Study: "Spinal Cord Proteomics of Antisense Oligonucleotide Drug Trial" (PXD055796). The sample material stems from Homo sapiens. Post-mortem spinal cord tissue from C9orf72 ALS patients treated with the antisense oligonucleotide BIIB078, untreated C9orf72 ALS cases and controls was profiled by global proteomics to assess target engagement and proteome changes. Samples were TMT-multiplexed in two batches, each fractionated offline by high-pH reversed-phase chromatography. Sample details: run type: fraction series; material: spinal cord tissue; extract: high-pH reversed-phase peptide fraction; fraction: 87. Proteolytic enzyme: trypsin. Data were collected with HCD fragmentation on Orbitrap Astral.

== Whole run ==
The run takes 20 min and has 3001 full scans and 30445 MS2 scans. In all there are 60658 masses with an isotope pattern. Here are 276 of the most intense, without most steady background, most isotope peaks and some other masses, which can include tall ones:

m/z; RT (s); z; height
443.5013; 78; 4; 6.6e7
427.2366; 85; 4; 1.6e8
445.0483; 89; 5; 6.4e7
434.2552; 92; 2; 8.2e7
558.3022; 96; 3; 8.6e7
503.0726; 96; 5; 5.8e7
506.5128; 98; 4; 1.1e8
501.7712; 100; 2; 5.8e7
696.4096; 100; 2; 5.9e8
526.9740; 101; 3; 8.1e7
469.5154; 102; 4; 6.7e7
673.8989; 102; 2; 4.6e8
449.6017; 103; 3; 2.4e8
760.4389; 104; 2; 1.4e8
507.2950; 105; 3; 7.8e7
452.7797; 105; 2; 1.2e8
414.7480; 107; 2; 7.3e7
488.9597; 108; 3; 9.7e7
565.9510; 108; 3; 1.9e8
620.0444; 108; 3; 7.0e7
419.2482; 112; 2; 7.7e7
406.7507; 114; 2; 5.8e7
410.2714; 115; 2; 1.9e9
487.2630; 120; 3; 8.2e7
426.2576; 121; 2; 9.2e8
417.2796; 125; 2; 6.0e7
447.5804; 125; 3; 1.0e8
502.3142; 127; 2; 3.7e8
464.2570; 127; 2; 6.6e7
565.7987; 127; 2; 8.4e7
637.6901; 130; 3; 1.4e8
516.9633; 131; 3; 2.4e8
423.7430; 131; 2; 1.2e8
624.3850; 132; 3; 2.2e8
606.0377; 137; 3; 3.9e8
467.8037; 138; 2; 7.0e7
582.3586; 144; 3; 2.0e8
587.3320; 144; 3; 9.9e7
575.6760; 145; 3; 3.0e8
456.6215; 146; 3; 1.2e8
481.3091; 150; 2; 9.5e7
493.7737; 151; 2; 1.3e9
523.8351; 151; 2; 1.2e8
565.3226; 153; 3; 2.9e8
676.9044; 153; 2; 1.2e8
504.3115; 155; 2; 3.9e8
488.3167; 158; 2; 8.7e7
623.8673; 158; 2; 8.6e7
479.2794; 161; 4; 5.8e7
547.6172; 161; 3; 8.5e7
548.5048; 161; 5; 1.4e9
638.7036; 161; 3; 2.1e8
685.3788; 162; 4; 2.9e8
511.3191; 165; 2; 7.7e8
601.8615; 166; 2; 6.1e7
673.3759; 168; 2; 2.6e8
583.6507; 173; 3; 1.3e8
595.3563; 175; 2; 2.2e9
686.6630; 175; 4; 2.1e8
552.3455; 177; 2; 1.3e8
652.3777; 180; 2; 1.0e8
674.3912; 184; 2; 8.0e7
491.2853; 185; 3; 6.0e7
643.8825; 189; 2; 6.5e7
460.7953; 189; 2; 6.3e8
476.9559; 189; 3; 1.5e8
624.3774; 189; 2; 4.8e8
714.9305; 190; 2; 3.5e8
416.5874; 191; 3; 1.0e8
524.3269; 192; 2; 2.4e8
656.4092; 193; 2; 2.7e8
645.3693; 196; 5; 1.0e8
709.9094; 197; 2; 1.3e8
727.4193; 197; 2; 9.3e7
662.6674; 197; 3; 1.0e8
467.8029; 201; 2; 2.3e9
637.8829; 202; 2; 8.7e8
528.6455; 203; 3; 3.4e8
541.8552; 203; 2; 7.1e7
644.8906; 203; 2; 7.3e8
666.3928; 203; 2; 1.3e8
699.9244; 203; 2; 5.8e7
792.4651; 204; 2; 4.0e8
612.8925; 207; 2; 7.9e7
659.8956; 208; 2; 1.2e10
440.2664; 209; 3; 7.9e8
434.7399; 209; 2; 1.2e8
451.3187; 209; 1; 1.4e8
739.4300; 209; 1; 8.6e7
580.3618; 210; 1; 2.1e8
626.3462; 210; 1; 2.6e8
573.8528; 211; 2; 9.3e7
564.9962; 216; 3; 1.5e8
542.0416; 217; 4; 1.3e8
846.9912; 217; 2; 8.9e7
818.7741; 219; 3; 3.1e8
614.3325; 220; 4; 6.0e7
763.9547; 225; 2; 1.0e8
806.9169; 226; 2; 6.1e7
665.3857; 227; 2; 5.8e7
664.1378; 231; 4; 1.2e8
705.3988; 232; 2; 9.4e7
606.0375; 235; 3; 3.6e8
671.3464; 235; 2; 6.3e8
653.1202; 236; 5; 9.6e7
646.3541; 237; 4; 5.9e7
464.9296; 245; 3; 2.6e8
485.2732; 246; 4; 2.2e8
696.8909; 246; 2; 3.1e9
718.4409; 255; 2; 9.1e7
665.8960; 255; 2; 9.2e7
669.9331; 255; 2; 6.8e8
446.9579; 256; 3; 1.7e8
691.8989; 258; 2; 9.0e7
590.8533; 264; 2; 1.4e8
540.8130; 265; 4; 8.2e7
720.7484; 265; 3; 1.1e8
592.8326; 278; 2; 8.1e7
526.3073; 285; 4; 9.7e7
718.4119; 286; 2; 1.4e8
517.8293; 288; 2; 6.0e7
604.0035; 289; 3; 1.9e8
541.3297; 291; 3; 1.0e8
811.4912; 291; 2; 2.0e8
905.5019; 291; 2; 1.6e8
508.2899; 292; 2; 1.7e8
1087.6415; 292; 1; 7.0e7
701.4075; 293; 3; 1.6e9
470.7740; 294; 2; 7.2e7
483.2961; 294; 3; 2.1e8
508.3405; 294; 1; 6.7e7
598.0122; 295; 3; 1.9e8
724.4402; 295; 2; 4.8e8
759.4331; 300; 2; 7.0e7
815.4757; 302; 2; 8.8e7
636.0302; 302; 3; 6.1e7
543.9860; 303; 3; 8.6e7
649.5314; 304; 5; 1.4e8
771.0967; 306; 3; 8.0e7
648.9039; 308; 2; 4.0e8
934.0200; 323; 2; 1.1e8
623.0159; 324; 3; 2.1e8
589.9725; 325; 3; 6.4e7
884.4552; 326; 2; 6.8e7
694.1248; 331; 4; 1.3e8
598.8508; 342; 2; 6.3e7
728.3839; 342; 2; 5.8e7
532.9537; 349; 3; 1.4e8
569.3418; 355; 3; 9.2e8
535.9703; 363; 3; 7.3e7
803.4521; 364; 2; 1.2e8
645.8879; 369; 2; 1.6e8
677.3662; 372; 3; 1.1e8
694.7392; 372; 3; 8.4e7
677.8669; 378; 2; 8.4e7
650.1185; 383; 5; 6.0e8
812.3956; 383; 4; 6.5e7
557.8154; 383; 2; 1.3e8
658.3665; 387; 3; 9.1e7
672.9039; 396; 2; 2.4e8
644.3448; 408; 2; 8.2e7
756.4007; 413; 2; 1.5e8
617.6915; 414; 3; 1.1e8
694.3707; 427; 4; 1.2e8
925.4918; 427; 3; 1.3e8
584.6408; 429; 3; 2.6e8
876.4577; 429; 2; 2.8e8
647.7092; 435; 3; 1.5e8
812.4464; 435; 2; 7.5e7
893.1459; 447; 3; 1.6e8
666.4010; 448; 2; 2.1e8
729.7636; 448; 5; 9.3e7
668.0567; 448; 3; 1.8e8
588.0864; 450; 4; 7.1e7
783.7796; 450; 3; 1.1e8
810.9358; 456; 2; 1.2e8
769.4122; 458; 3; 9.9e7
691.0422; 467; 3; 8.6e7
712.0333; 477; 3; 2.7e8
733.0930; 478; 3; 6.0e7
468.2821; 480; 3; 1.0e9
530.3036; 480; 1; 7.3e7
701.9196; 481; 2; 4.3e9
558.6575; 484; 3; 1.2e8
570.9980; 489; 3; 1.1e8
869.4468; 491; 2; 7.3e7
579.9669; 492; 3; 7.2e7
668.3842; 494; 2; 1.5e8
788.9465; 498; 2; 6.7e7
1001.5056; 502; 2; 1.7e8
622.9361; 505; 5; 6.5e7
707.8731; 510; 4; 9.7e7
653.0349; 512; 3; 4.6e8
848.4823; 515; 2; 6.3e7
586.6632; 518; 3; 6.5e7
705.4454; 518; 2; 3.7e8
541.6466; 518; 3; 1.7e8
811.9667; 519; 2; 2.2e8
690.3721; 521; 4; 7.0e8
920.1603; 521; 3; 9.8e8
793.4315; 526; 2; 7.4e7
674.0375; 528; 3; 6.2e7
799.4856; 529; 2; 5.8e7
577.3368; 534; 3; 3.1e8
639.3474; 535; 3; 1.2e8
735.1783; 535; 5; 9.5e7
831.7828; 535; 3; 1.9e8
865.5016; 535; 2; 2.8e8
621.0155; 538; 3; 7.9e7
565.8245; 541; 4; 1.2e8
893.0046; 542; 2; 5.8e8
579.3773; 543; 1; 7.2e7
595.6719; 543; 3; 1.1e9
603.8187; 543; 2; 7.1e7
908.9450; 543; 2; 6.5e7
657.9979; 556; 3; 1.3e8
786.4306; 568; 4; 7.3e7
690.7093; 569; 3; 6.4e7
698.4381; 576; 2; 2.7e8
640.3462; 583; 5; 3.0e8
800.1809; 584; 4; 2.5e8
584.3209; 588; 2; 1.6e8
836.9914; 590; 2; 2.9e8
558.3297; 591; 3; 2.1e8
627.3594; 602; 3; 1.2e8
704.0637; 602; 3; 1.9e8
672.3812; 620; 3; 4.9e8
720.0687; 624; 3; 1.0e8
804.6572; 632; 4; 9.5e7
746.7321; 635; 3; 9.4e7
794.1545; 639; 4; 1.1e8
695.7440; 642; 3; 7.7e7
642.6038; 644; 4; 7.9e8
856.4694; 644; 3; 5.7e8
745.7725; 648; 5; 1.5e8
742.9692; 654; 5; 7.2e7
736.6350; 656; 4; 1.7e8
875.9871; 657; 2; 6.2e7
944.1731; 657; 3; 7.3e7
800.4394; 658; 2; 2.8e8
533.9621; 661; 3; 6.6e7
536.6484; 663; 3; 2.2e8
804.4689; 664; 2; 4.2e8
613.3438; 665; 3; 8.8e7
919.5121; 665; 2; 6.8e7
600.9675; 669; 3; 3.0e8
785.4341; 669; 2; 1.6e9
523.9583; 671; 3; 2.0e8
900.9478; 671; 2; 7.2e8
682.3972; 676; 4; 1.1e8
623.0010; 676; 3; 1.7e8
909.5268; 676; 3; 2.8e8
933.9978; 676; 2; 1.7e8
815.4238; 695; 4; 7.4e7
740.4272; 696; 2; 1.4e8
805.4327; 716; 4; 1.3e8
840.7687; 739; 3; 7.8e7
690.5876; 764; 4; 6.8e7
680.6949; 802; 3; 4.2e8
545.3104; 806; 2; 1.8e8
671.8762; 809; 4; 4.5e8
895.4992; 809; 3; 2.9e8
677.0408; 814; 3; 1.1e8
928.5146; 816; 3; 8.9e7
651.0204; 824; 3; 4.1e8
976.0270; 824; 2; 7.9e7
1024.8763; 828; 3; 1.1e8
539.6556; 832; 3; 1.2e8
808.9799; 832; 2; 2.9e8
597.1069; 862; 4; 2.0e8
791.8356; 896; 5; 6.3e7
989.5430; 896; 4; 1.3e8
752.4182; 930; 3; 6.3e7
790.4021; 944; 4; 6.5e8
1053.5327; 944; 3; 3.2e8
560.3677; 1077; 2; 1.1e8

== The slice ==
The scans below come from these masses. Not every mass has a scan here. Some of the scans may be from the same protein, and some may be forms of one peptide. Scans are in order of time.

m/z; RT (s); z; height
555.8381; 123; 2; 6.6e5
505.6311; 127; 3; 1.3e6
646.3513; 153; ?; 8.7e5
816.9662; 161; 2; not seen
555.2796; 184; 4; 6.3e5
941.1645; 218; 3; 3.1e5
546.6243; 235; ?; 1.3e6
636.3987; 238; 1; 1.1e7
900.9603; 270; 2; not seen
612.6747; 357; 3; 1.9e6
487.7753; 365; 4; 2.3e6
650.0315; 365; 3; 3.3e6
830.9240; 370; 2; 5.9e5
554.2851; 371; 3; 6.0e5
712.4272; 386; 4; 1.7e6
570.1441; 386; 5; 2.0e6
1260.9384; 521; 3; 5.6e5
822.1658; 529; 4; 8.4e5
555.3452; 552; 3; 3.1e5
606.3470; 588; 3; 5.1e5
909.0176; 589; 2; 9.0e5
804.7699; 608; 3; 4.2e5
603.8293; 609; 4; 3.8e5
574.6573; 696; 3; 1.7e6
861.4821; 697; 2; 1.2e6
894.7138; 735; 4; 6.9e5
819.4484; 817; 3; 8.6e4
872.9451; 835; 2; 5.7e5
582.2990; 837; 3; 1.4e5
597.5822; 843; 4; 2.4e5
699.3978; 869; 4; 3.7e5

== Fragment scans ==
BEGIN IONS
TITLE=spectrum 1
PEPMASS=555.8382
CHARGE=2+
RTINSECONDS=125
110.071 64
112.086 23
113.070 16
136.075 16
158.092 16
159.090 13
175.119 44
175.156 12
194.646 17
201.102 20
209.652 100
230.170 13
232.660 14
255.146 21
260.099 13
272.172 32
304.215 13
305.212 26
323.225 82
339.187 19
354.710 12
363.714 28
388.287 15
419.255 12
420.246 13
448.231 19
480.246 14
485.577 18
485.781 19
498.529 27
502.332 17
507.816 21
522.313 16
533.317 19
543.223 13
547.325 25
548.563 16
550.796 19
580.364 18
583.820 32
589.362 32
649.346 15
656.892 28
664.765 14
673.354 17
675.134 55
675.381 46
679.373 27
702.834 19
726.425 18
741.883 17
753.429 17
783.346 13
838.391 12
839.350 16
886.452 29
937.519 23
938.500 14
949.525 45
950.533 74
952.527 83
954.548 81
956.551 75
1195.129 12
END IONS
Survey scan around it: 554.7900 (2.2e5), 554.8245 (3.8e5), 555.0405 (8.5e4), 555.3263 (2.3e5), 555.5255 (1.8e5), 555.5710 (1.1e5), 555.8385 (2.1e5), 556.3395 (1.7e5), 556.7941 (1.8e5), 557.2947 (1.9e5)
Ranking:
* [+304.2071]-NGLHLPR [good, 95%]
From: Thimet oligopeptidase (THOP1, P52888)
Marked peaks: y1 175.119 | y2 272.172 | y4 522.313 | b1 419.255 | b3 589.362 | b4 726.425 | b4++ 363.714 | y1-NH3 158.092 | y2-NH3 255.146 | b4-H2O++ 354.710 | p-NH3++ 547.325 | immonium H 110.071 | immonium R-NH3 112.086 | whole tag 305.212

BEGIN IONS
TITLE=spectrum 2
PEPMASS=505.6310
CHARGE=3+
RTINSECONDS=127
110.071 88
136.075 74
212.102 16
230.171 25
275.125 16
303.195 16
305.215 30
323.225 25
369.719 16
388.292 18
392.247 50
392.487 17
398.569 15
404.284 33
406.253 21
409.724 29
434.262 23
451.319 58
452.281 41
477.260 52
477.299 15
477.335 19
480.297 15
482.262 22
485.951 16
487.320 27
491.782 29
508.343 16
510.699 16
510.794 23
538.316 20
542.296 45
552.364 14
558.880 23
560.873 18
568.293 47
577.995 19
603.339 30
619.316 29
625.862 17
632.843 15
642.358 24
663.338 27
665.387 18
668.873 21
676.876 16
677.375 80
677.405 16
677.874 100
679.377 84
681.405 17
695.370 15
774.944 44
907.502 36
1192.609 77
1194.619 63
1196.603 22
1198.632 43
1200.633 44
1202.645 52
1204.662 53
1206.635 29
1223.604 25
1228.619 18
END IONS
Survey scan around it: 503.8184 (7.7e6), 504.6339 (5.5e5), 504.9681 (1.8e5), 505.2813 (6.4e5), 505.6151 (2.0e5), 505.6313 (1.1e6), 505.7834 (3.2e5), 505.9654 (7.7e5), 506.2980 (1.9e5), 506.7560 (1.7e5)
Ranking:
* [+304.2071]-FRPEETK[+304.2071] [fair, 80%]
* something else [speculative, 20%]
From: Large ribosomal subunit protein uL2m (MRPL2, Q5T653), if the peptide is right
Marked peaks: y1 451.319 | y2 552.364 | y3 681.405 | y5 907.502 | b1 452.281 | b5++ 482.262 | whole tag 305.215

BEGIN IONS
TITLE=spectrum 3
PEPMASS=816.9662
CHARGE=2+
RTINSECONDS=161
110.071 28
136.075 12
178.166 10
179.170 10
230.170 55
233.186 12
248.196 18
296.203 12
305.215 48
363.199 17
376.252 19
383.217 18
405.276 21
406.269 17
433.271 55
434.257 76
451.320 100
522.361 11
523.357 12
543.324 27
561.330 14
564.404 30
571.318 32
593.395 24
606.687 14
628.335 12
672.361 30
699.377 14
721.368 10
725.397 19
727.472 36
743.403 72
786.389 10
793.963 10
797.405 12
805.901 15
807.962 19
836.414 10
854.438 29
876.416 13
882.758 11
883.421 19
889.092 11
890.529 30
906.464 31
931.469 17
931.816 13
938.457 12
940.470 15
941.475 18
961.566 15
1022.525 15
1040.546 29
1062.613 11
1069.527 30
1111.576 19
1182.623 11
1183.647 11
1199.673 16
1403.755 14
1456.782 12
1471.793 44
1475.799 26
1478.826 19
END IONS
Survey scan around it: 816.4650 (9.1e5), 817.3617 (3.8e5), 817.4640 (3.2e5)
Ranking:
* [+304.2071]-EHTAYYIK[+304.2071] [firm, 99%]
From: Cytochrome b-c1 complex subunit 1, mitochondrial (UQCRC1, P31930)
Marked peaks: y1 451.320 | y2 564.404 | y3 727.472 | y4 890.529 | y5 961.566 | y6 1062.613 | y7 1199.673 | b1 434.257 | b2 571.318 | b3 672.361 | b4 743.403 | b5 906.464 | b6 1069.527 | b7 1182.623 | b4-H2O 725.397 | b4-H2O++ 363.199 | a2 543.324 | p-H2O++ 807.962 | immonium H 110.071 | immonium Y 136.075 | whole tag 305.215

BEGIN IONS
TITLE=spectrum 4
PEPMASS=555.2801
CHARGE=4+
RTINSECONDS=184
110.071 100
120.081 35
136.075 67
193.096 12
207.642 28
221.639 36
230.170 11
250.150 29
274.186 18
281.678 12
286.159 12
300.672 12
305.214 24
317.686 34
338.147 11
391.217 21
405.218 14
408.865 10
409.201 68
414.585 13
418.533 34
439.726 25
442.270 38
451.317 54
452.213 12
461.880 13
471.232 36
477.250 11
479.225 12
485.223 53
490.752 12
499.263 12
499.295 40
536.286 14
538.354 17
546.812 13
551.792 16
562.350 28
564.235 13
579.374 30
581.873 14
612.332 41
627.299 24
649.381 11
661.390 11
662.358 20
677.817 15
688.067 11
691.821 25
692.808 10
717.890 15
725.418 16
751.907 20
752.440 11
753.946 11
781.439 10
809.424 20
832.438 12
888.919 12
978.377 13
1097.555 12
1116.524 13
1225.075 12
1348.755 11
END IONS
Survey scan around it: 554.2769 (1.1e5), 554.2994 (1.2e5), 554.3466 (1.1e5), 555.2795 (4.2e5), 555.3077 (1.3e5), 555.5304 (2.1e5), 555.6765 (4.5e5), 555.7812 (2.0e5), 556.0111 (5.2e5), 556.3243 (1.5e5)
Ranking:
* [+304.2071]-HGYFC[+57.0215]FHEAADQK[+304.2071] [firm, 99%]
From: Protein Niban 1 (NIBAN1, Q9BZQ8)
Marked peaks: y1 451.317 | y2 579.374 | y7++ 551.792 | y12++ 888.919 | b1 442.270 | b1++ 221.639 | b2 499.295 | b2++ 250.150 | b3 662.358 | b4 809.424 | b4++ 405.218 | b5++ 485.223 | b6 1116.524 | b7++ 627.299 | b7+++ 418.533 | b8++ 691.821 | y2-NH3 562.350 | y2-NH3++ 281.678 | internal HEA 338.147 | immonium H 110.071 | immonium F 120.081 | immonium Y 136.075 | whole tag 305.214

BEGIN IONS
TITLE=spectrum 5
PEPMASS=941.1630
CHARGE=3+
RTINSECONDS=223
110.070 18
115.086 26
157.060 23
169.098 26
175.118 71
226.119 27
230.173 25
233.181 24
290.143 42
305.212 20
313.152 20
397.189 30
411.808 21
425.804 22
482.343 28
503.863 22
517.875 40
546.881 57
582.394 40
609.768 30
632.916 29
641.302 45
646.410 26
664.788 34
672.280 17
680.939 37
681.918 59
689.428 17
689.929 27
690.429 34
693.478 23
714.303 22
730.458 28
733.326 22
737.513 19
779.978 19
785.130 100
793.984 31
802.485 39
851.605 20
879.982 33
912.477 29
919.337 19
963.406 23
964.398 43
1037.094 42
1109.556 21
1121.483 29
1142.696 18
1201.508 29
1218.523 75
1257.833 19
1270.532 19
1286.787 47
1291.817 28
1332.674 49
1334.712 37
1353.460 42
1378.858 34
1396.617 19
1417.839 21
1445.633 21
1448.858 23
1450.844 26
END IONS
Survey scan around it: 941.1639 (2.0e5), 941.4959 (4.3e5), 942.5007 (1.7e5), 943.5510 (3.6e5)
Ranking:
* [+304.2071]-K[+304.2071]LIAGAESPQPASGSSPSEEDR [good, 90%]
From: Protein kinase C epsilon type (PRKCE, Q02156)
Marked peaks: y1 175.118 | y2 290.143 | y9 963.406 | y11 1121.483 | y12 1218.523 | y12++ 609.768 | b1 737.513 | b2++ 425.804 | b3++ 482.343 | b7 1291.817 | b7++ 646.410 | b8 1378.858 | b8++ 689.929 | b10++ 802.485 | y6-H2O 714.303 | y12-NH3 1201.508 | y13-H2O++ 664.788 | b10-NH3++ 793.984 | internal SPQ 313.152 | whole tag 305.212 | b8++ isotope 690.429

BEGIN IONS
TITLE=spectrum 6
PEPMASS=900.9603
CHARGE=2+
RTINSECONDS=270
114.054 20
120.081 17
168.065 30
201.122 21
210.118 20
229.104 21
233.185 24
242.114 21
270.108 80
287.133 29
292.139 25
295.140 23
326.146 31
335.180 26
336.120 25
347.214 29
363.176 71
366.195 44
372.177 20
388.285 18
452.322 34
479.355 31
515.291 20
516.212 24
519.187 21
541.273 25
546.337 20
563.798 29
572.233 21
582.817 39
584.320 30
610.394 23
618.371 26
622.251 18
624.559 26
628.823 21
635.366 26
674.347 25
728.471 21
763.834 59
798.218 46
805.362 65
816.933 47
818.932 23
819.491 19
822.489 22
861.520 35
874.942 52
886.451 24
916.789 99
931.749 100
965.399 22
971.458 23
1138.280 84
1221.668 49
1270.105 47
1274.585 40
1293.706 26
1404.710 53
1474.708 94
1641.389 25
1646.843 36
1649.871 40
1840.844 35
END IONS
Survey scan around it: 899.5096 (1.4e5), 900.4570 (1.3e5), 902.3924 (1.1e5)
Ranking: none found

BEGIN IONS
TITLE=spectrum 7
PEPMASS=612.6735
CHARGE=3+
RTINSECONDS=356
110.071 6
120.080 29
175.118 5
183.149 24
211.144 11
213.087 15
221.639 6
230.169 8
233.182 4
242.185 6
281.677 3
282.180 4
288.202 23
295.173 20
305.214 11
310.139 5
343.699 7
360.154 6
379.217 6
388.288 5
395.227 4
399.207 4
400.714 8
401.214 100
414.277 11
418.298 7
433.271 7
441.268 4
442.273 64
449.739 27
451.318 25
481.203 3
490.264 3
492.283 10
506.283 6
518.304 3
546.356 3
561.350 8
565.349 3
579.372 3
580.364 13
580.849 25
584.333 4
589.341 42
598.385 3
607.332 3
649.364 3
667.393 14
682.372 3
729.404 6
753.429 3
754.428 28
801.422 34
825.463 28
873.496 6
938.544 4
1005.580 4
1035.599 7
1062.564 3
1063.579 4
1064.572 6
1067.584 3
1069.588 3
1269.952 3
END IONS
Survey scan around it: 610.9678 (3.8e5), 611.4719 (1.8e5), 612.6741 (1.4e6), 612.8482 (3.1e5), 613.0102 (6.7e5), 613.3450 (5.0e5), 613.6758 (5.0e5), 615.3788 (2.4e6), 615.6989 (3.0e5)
Ranking:
* [+304.2071]-HFPDPLASSEK[+304.2071] [firm, 99%]
From: Protein Niban 1 (NIBAN1, Q9BZQ8)
Marked peaks: y1 451.318 | y2 580.364 | y3 667.393 | y4 754.428 | y5 825.463 | y6 938.544 | y7 1035.599 | y7++ 518.304 | b1 442.273 | b1++ 221.639 | b2 589.341 | b2++ 295.173 | b3++ 343.699 | b4 801.422 | b4++ 401.214 | b5++ 449.739 | b6++ 506.283 | y2-H2O++ 281.677 | b7-H2O 1064.572 | a1 414.277 | a2 561.350 | internal PL-CO 183.149 | internal PL 211.144 | internal PD 213.087 | internal PLA 282.180 | internal PDP 310.139 | internal FPD 360.154 | immonium H 110.071 | immonium F 120.080 | whole tag 305.214

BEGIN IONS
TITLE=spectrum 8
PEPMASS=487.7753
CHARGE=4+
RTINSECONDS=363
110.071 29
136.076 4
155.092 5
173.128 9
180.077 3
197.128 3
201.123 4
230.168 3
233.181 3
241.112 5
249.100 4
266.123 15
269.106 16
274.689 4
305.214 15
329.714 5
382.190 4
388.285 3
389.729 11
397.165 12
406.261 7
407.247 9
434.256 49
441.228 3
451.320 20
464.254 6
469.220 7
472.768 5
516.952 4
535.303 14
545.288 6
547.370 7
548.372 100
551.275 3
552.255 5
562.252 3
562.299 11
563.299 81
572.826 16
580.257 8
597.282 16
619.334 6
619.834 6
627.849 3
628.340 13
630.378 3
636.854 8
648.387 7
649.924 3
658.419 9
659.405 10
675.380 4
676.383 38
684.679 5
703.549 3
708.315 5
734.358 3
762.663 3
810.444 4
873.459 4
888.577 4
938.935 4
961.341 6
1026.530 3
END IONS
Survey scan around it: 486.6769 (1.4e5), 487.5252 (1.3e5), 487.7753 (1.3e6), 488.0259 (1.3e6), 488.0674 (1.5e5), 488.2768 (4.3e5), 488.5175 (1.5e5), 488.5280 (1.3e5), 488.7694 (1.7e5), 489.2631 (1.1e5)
Ranking:
* [+304.2071]-EELQSLMHQPK[+304.2071] [firm, 99%]
From: Pre-B-cell leukemia transcription factor-interacting protein 1 (PBXIP1, Q96AQ6)
Marked peaks: y1 451.320 | y2 548.372 | y2++ 274.689 | y4++ 407.247 | y5++ 472.768 | y7++ 572.826 | y8++ 636.854 | b1 434.256 | b2 563.299 | b3 676.383 | y3-H2O 658.419 | y3-NH3 659.405 | y5-NH3++ 464.254 | y8-H2O++ 627.849 | y8-NH3++ 628.340 | b2-H2O 545.288 | b5-H2O 873.459 | a1 406.261 | a2 535.303 | a3 648.387 | internal SL-CO 173.128 | internal SL 201.123 | internal MH-CO 241.112 | internal HQ 266.123 | internal MH 269.106 | internal LMH 382.190 | internal MHQ 397.165 | internal SLMH 469.220 | immonium H 110.071 | whole tag 305.214

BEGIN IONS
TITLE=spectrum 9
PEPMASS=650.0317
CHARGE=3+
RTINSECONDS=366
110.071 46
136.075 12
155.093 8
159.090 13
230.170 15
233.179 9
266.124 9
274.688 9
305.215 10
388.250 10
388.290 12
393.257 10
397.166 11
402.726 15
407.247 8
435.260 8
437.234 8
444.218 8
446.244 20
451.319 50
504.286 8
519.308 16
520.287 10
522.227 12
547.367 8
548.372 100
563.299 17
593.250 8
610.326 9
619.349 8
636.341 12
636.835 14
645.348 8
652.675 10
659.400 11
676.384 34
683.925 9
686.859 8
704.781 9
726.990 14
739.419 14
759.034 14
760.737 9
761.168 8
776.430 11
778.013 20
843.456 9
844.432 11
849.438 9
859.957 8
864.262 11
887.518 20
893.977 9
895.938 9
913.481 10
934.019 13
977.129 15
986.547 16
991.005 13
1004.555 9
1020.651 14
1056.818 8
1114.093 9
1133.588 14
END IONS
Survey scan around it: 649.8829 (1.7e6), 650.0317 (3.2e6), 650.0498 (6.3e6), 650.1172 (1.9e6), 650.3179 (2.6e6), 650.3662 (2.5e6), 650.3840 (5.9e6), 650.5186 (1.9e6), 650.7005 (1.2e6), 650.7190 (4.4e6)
Same neutral mass as scan 8, in a different charge state and at about the same time. The peaks in common include that scan's b2, b3, y1, y2, y2++ and y4++.
Ranking:
* [+304.2071]-EELQSLMHQPK[+304.2071] [firm, 99%]
From: Pre-B-cell leukemia transcription factor-interacting protein 1 (PBXIP1, Q96AQ6)
Marked peaks: y1 451.319 | y2 548.372 | y2++ 274.688 | y4++ 407.247 | b2 563.299 | b3 676.384 | b6 1004.555 | b8++ 636.835 | y3-NH3 659.400 | b6-H2O 986.547 | internal MHQ 397.166 | immonium H 110.071 | whole tag 305.215

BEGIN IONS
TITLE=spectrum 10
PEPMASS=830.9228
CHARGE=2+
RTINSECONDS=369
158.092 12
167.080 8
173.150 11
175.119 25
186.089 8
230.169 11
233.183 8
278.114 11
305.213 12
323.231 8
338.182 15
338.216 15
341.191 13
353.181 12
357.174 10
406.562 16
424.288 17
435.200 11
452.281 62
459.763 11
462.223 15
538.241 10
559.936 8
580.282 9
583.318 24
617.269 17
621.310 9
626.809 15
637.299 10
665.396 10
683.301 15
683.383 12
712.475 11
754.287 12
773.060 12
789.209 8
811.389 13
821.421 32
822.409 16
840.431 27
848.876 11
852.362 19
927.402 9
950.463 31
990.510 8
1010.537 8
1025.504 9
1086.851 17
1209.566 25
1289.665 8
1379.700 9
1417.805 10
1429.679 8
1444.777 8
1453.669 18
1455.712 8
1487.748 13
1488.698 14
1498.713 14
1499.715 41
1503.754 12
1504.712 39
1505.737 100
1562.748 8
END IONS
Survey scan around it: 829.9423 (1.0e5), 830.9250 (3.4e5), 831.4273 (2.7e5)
Ranking:
* [+304.2071]-FMQEVAAQNYR [firm, 99%]
From: WD repeat-containing protein 81 (WDR81, Q562E7)
Marked peaks: y1 175.119 | y2 338.182 | y4 580.282 | y7 821.421 | y8 950.463 | y10 1209.566 | b1 452.281 | b2 583.318 | b4 840.431 | b6 1010.537 | y1-NH3 158.092 | y3-NH3 435.200 | a1 424.288 | a3 683.383 | p-NH3++ 822.409 | internal QEV 357.174 | whole tag 305.213

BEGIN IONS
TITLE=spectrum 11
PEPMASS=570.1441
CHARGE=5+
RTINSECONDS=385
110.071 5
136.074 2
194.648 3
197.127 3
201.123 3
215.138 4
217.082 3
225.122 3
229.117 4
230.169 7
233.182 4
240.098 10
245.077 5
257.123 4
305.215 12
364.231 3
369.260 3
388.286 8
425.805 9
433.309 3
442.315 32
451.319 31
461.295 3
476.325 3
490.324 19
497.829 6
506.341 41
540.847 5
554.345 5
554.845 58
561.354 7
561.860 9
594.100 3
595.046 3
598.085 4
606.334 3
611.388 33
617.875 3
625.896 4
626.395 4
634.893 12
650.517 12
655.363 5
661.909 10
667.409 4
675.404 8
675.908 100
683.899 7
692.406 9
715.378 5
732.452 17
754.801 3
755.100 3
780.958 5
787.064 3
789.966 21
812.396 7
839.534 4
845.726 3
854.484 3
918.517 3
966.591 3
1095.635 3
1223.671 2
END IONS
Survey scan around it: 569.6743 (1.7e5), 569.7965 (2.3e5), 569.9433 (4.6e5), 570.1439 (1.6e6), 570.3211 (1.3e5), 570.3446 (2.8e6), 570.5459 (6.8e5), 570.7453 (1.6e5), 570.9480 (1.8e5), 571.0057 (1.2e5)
Ranking:
* [+304.2071]-K[+304.2071]LEELELDEQQK[+304.2071]K[+304.2071] [firm, 99%]
From: Dual specificity mitogen-activated protein kinase kinase 2 (MAP2K2, P36507)
Marked peaks: y1 451.319 | y2++ 442.315 | y3++ 506.341 | y5++ 634.893 | y6++ 692.406 | b1++ 369.260 | b2++ 425.805 | b3++ 490.324 | b4++ 554.845 | b5++ 611.388 | b6++ 675.908 | b7++ 732.452 | b8++ 789.966 | b9++ 854.484 | b10++ 918.517 | y1-H2O 433.309 | y3-NH3++ 497.829 | y4-NH3++ 561.860 | y6-NH3++ 683.899 | b8-H2O++ 780.958 | internal LD-CO 201.123 | internal DE-CO 217.082 | internal LD 229.117 | internal DE 245.077 | internal QQ 257.123 | whole tag 305.215

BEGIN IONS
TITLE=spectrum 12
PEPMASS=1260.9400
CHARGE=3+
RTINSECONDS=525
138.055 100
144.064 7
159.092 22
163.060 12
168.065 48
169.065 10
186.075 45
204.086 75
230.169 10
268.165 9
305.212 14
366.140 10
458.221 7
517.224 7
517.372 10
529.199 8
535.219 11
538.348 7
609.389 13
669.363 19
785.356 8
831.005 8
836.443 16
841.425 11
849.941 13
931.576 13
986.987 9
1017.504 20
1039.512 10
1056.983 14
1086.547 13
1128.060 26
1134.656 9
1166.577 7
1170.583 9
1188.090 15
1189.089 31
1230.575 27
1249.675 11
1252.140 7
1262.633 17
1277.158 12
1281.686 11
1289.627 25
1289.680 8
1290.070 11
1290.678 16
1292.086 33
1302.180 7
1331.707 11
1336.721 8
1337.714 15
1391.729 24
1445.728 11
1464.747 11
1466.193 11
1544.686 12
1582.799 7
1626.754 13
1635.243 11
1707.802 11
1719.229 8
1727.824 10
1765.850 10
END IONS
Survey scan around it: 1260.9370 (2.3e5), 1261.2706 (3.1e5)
Ranking:
* [+304.2071]-LQGLENWGQDPGVSAN[+1200.4280]ASK[+304.2071] at M+1 [good, 90%]
From: Pre-B-cell leukemia transcription factor-interacting protein 1 (PBXIP1, Q96AQ6)
Marked peaks: y2 538.348 | y3 609.389 | y9 1134.656 | y10 1249.675 | y17++ 1017.504 | b10 1445.728 | b12-NH3 1582.799 | HexNAc fragment 138.055 | HexNAc fragment 144.064 | HexNAc-2H2O 168.065 | HexNAc-H2O 186.075 | HexNAc 204.086 | HexHexNAc 366.140 | Y1++ 1391.729 | Y1+Fuc++ 1464.747 | immonium W 159.092 | whole tag 305.212

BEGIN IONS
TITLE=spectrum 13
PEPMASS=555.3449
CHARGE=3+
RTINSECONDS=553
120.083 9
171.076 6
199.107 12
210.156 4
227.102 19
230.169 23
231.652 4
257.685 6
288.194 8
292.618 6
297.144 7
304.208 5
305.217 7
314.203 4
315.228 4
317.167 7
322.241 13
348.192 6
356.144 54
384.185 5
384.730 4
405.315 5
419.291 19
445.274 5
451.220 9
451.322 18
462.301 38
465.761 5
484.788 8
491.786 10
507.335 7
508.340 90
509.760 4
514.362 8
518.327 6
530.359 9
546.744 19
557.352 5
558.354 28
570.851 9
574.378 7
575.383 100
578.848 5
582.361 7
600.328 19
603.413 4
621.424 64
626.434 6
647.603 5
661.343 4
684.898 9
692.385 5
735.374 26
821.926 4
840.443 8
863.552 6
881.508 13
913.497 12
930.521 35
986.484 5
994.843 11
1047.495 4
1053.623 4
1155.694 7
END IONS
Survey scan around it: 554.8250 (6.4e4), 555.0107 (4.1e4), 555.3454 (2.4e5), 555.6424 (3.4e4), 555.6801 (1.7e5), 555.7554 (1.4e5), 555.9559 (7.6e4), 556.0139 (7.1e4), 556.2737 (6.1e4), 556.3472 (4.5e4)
Ranking:
* [+304.2071]-R[+0.9840]IPEEILGK[+304.2071] [good, 90%]
From: Dual specificity mitogen-activated protein kinase kinase 2 (MAP2K2, P36507)
Marked peaks: y1 451.322 | y2 508.340 | y3 621.424 | y5 863.552 | b1 462.301 | b1++ 231.652 | b2 575.383 | b2++ 288.194 | b5 930.521 | b5++ 465.761 | b7++ 578.848 | y3-H2O 603.413 | b2-NH3 558.354 | b5-NH3 913.497 | internal PE-CO 199.107 | internal PE 227.102 | internal PEE 356.144

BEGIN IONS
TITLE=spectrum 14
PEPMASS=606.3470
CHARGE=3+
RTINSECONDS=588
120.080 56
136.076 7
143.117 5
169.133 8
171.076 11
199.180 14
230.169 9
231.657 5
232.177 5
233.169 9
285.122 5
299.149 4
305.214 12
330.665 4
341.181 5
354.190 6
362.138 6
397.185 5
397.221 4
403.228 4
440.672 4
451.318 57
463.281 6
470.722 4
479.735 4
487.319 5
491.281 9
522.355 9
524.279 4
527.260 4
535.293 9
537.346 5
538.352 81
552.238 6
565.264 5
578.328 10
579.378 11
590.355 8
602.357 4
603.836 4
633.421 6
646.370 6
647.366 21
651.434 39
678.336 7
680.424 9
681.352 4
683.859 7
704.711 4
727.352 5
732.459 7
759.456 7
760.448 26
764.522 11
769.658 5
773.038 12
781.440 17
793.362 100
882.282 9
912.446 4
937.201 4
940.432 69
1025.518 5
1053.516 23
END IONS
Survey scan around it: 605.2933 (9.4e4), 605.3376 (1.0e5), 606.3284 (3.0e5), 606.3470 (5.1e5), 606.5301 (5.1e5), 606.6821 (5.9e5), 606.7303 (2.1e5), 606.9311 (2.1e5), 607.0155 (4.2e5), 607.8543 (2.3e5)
Ranking:
* [+304.2071]-GNSDDFILISK[+304.2071] [firm, 99%]
From: TBC1 domain family member 5 (TBC1D5, Q92609)
Marked peaks: y1 451.318 | y2 538.352 | y3 651.434 | y4 764.522 | b4 678.336 | b5 793.362 | b6 940.432 | b7 1053.516 | y3-H2O 633.421 | a7 1025.518 | immonium F 120.080 | whole tag 305.214

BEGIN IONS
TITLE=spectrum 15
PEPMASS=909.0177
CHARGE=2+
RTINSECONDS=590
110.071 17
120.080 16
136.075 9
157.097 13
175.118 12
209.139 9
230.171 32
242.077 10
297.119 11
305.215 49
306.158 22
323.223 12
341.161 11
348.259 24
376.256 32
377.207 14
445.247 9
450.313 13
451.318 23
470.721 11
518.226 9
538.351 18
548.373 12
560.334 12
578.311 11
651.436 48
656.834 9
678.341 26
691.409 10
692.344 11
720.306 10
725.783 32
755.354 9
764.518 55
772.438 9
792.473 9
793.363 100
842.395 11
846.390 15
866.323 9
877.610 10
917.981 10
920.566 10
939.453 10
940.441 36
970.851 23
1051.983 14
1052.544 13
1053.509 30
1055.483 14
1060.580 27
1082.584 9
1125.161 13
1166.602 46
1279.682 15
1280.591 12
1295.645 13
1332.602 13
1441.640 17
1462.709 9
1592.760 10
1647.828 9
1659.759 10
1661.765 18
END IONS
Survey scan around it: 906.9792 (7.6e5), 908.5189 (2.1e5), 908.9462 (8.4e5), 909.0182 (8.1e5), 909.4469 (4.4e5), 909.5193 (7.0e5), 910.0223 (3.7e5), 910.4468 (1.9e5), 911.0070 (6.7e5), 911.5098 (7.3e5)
Same neutral mass as scan 14, in a different charge state and at about the same time. The peaks in common include that scan's b4, b5, b6, b7, y1, y2, y3 and y4.
Ranking:
* [+304.2071]-GNSDDFILISK[+304.2071] [firm, 99%]
From: TBC1 domain family member 5 (TBC1D5, Q92609)
Marked peaks: y1 451.318 | y2 538.351 | y3 651.436 | y4 764.518 | y5 877.610 | b4 678.341 | b5 793.363 | b6 940.441 | b7 1053.509 | b8 1166.602 | b9 1279.682 | immonium F 120.080 | whole tag 305.215

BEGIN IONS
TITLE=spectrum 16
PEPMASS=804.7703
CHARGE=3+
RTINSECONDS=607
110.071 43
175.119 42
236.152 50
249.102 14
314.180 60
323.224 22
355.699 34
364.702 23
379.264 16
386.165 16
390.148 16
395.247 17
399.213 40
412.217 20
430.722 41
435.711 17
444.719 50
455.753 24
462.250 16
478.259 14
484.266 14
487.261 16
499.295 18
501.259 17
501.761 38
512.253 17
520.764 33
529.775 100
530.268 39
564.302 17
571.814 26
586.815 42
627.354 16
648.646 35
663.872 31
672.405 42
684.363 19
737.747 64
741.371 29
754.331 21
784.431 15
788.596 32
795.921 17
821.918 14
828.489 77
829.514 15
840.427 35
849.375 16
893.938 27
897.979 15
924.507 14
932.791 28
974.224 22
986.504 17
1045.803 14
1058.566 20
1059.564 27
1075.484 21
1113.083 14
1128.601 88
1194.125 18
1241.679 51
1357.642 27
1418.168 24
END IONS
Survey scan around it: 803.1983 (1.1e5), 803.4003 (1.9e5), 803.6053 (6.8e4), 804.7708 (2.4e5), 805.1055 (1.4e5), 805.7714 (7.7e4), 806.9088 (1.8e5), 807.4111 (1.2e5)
Ranking:
* [+304.2071]-GHAGTC[+57.0215]LGILANDGVLLAAER [firm, 99%]
From: Proteasome subunit alpha type-4 (PSMA4, P25789)
Marked peaks: y1 175.119 | y6 672.405 | y8 828.489 | y11 1128.601 | y12 1241.679 | y20+++ 684.363 | b2 499.295 | b4 627.354 | b4++ 314.180 | b5++ 364.702 | b6++ 444.719 | b7++ 501.259 | b8++ 529.775 | b5-H2O++ 355.699 | b6-H2O++ 435.711 | b8-H2O++ 520.764 | internal NDGV 386.165 | immonium H 110.071

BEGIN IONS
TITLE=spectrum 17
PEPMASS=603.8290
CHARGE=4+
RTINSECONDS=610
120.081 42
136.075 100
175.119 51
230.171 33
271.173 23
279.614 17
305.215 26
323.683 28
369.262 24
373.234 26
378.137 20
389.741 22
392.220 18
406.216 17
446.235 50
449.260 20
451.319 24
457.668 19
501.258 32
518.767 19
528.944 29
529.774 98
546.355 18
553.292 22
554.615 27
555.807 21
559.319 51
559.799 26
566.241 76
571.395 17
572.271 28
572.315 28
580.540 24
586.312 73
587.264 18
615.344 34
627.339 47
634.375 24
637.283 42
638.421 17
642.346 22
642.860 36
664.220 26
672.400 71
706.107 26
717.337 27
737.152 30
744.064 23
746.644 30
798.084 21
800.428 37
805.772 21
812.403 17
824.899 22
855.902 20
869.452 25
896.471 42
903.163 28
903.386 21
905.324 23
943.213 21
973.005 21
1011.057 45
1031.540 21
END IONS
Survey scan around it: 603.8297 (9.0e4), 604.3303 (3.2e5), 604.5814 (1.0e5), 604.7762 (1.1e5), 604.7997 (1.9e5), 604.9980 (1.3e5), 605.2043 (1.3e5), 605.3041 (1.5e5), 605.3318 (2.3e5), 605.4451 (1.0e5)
The same neutral mass as scan 16, in a different charge state and at about the same time. The peaks in common include scan 16's b7++, b8++, y1 and y6.
Ranking:
* [+304.2071]-GHAGTC[+57.0215]LGILANDGVLLAAER [good, 90%]
From: Proteasome subunit alpha type-4 (PSMA4, P25789)
Marked peaks: y1 175.119 | y4 446.235 | y5 559.319 | y6 672.400 | b7++ 501.258 | b8++ 529.774 | b9++ 586.312 | b10++ 642.860 | y11-H2O++ 555.807 | b14-H2O++ 812.403 | b18-NH3++ 1011.057 | whole tag 305.215

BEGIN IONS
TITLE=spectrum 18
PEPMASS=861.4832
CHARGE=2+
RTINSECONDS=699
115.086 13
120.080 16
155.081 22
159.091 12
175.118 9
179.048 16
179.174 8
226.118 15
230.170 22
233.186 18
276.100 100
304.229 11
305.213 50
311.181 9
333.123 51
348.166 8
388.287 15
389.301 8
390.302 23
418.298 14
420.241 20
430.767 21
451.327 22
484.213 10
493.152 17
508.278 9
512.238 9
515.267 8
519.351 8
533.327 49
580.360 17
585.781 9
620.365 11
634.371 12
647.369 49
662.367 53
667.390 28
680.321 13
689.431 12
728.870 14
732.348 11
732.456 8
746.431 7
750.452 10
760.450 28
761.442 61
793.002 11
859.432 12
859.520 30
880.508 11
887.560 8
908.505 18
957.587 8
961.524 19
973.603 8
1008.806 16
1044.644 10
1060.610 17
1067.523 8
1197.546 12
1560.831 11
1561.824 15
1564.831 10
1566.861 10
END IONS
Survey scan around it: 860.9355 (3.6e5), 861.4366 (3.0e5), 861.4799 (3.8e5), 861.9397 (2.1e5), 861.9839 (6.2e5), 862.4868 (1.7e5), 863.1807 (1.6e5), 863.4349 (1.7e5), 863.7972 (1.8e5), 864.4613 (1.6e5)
Ranking:
* [+304.2071]-LDEVFFSEK[+304.2071] [firm, 99%]
From: Proteasome subunit alpha type-4 (PSMA4, P25789)
Marked peaks: y1 451.327 | y2 580.360 | y3 667.390 | y5 961.524 | y6 1060.610 | b1 418.298 | b2 533.327 | b3 662.367 | b4 761.442 | b5 908.505 | a1 390.302 | a3 634.371 | a5 880.508 | immonium F 120.080 | whole tag 305.213

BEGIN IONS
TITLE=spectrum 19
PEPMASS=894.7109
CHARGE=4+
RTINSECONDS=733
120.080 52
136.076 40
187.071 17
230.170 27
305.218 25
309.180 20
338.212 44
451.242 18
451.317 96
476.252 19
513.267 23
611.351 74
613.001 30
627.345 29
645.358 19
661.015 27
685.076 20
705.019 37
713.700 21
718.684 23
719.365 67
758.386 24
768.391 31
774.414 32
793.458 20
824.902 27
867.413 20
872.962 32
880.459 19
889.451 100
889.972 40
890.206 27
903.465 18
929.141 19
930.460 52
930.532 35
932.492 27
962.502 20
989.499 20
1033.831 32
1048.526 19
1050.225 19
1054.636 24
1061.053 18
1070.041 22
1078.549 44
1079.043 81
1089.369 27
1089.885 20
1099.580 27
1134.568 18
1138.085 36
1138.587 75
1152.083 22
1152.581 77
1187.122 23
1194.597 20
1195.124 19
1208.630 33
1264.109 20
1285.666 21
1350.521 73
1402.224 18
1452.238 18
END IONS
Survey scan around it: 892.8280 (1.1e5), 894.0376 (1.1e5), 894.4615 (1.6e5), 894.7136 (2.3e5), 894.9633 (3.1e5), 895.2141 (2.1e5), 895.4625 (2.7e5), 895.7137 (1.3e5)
Ranking:
* [+304.2071]-RVDAYDRPELSLGSYEFLATVDYC[+57.0215]K[+304.2071] [good, 90%]
From: Protein transport protein Sec24C (SEC24C, P53992)
Marked peaks: y1 451.317 | y2 611.351 | y3 774.414 | y4 889.451 | b3++ 338.212 | b14++ 932.492 | b16++ 1078.549 | b16+++ 719.365 | b17++ 1152.083 | b17+++ 768.391 | b18++ 1208.630 | b13-NH3++ 880.459 | b16-NH3++ 1070.041 | b20-H2O++ 1285.666 | p-H2O++++ 890.206 | immonium F 120.080 | immonium Y 136.076 | b16++ isotope 1079.043

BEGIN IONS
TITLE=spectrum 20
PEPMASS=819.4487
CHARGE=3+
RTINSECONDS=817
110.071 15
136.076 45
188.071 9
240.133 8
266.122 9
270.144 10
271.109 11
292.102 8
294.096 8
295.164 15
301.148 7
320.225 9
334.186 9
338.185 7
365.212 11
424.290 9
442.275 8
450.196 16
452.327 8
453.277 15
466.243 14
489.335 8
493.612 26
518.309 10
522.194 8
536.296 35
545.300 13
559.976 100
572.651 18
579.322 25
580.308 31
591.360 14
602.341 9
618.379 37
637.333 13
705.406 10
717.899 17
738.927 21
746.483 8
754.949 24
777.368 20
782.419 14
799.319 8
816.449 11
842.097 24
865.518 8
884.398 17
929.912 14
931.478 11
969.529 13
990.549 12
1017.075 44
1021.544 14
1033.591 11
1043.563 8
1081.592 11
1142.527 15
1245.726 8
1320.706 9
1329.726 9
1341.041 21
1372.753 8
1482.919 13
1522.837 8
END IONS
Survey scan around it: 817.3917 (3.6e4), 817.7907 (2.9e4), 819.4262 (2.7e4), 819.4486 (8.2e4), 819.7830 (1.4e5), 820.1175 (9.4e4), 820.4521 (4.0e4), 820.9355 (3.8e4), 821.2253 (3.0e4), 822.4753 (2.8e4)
Ranking:
* [+304.2071]-ISSHSDLLALHQALELEYL [good, 90%]
From: Protein phosphatase EYA4 (EYA4, O95677)
Marked peaks: y2 295.164 | b4++ 365.212 | b5 816.449 | b6 931.478 | b6++ 466.243 | b8++ 579.322 | b16++ 1017.075 | b17++ 1081.592 | immonium H 110.071 | immonium Y 136.076

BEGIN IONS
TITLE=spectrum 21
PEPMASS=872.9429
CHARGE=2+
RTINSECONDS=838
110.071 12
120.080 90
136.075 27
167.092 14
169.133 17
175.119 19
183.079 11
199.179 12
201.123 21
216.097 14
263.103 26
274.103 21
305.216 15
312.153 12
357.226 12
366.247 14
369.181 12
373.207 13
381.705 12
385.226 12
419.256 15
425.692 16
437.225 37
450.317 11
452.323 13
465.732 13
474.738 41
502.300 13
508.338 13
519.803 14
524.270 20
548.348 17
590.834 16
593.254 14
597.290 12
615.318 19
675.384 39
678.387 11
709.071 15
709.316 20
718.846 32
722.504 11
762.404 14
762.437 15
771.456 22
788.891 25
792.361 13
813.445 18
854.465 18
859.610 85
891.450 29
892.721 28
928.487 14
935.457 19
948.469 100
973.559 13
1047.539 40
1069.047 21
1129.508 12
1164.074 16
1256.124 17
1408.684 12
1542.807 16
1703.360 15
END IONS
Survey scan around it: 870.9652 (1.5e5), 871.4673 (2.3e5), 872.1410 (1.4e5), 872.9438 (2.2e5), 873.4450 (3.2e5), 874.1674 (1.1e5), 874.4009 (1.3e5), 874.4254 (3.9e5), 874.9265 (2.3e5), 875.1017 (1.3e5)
Ranking:
* [+304.2071]-NNAASEGVLASFFN [good, 85%]
* something else [speculative, 15%]
From: Cytoplasmic dynein 1 light intermediate chain 2 (DYNC1LI2, O43237)
Marked peaks: b1 419.256 | b5 762.404 | b6 891.450 | b7 948.469 | b8 1047.539 | y2-NH3 263.103 | internal SEG 274.103 | immonium F 120.080 | whole tag 305.216

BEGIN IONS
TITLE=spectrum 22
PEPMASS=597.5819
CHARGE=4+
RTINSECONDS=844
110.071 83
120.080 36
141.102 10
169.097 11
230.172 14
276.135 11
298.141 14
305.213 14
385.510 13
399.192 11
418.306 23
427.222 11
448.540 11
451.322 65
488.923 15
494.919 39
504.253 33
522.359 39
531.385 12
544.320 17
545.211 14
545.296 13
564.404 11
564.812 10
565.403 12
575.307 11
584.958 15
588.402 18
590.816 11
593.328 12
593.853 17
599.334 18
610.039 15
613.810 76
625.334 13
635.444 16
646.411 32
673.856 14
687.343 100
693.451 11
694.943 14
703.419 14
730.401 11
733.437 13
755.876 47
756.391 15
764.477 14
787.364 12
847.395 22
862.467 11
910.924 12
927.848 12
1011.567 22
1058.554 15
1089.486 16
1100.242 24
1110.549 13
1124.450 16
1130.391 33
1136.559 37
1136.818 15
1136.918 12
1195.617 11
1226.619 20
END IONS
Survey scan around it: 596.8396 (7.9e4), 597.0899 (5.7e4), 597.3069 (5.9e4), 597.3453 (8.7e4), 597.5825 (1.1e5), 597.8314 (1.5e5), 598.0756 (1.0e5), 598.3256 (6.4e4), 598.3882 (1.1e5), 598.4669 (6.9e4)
Ranking:
* [+304.2071]-LLDSVEQDFHLEIAK[+304.2071] + a sodium ion in place of a proton (+21.982 Da) (site open) [good, 90%]
From: Twinfilin-2 (TWF2, Q6IBS0)
Marked peaks: y1 451.322 | y2 522.359 | y3 635.444 | y4 764.477 | b1 418.306 | b2 531.385 | b3 646.411 | b4 733.437 | b8 1226.619 | b10++ 755.876 | y12-H2O++ 862.467 | p-NH3++++ 593.328 | immonium H 110.071 | immonium F 120.080 | whole tag 305.213

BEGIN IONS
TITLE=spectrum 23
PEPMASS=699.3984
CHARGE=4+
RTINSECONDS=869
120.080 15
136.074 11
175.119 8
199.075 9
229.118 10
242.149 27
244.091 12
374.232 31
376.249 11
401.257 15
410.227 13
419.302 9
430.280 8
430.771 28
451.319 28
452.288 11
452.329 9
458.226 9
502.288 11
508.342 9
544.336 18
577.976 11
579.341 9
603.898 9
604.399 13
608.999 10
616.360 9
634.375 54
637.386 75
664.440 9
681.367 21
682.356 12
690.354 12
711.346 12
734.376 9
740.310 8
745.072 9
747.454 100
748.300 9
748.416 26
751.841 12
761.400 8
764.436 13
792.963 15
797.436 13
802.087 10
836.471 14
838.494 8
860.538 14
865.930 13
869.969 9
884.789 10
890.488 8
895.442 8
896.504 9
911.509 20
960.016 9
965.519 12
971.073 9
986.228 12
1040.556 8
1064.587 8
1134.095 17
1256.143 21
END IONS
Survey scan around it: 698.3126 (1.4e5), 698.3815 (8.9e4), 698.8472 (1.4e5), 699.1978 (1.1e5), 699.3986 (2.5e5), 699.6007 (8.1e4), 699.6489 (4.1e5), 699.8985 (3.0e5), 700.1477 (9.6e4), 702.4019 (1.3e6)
Ranking:
* [+304.2071]-ESLILQVSVLTDQVEAQGEK[+304.2071] [good, 90%]
From: Liprin-beta-2 (PPFIBP2, Q8ND30)
Marked peaks: y1 451.319 | y3 637.386 | y5 836.471 | y6 965.519 | y7 1064.587 | y11++ 761.400 | b3 634.375 | b4 747.454 | b5 860.538 | y4-NH3 748.416 | y5-NH3++ 410.227 | b3-H2O 616.360 | internal LTDQ 458.226

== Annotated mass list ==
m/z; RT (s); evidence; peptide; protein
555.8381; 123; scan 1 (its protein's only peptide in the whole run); [+304.2071]-NGLHLPR; THOP1 (rests on one peptide)
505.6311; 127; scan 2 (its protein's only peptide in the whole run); [+304.2071]-FRPEETK[+304.2071] (uncertain); MRPL2, if the peptide is right (rests on one peptide)
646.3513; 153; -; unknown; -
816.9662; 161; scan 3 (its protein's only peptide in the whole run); [+304.2071]-EHTAYYIK[+304.2071]; UQCRC1 (rests on one peptide)
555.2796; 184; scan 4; [+304.2071]-HGYFC[+57.0215]FHEAADQK[+304.2071]; NIBAN1
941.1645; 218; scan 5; [+304.2071]-K[+304.2071]LIAGAESPQPASGSSPSEEDR; PRKCE
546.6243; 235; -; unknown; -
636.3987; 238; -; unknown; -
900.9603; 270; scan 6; unknown; -
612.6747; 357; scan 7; [+304.2071]-HFPDPLASSEK[+304.2071]; NIBAN1
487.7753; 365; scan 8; [+304.2071]-EELQSLMHQPK[+304.2071]; PBXIP1
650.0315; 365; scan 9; [+304.2071]-EELQSLMHQPK[+304.2071]; PBXIP1
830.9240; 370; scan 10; [+304.2071]-FMQEVAAQNYR; WDR81
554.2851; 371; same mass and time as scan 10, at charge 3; [+304.2071]-FMQEVAAQNYR; WDR81
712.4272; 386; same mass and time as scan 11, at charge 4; [+304.2071]-K[+304.2071]LEELELDEQQK[+304.2071]K[+304.2071]; MAP2K2
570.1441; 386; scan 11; [+304.2071]-K[+304.2071]LEELELDEQQK[+304.2071]K[+304.2071]; MAP2K2
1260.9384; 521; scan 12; [+304.2071]-LQGLENWGQDPGVSAN[+1200.4280]ASK[+304.2071] at M+1; PBXIP1
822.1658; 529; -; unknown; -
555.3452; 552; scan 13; [+304.2071]-R[+0.9840]IPEEILGK[+304.2071]; MAP2K2
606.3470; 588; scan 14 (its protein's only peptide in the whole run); [+304.2071]-GNSDDFILISK[+304.2071]; TBC1D5 (rests on one peptide)
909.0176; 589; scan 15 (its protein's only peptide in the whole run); [+304.2071]-GNSDDFILISK[+304.2071]; TBC1D5 (rests on one peptide)
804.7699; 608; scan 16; [+304.2071]-GHAGTC[+57.0215]LGILANDGVLLAAER; PSMA4
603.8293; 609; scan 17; [+304.2071]-GHAGTC[+57.0215]LGILANDGVLLAAER; PSMA4
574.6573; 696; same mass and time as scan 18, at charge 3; [+304.2071]-LDEVFFSEK[+304.2071]; PSMA4
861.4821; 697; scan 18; [+304.2071]-LDEVFFSEK[+304.2071]; PSMA4
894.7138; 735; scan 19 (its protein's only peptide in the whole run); [+304.2071]-RVDAYDRPELSLGSYEFLATVDYC[+57.0215]K[+304.2071]; SEC24C (rests on one peptide)
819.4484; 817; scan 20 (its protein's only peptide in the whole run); [+304.2071]-ISSHSDLLALHQALELEYL; EYA4 (rests on one peptide)
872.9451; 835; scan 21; [+304.2071]-NNAASEGVLASFFN; DYNC1LI2
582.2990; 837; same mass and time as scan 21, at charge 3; [+304.2071]-NNAASEGVLASFFN; DYNC1LI2
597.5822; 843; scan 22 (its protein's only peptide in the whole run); [+304.2071]-LLDSVEQDFHLEIAK[+304.2071] + a sodium ion in place of a proton (+21.982 Da) (site open); TWF2 (rests on one peptide)
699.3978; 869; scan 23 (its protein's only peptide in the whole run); [+304.2071]-ESLILQVSVLTDQVEAQGEK[+304.2071]; PPFIBP2 (rests on one peptide)

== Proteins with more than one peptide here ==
- Scans 4 and 7: 2 peptides of Protein Niban 1 (NIBAN1, Q9BZQ8). These scans cover residues 139-149 and 173-185 of its 928 residues.
- Scans 8, 9 and 12: 2 peptides of Pre-B-cell leukemia transcription factor-interacting protein 1 (PBXIP1, Q96AQ6). These scans cover residues 294-304 and 440-458 of its 731 residues.
- Scans 11 and 13: 2 peptides of Dual specificity mitogen-activated protein kinase kinase 2 (MAP2K2, P36507). These scans cover residues 40-52 and 164-172 of its 400 residues.
- Scans 16, 17 and 18: 2 peptides of Proteasome subunit alpha type-4 (PSMA4, P25789). These scans cover residues 29-49 and 56-64 of its 261 residues.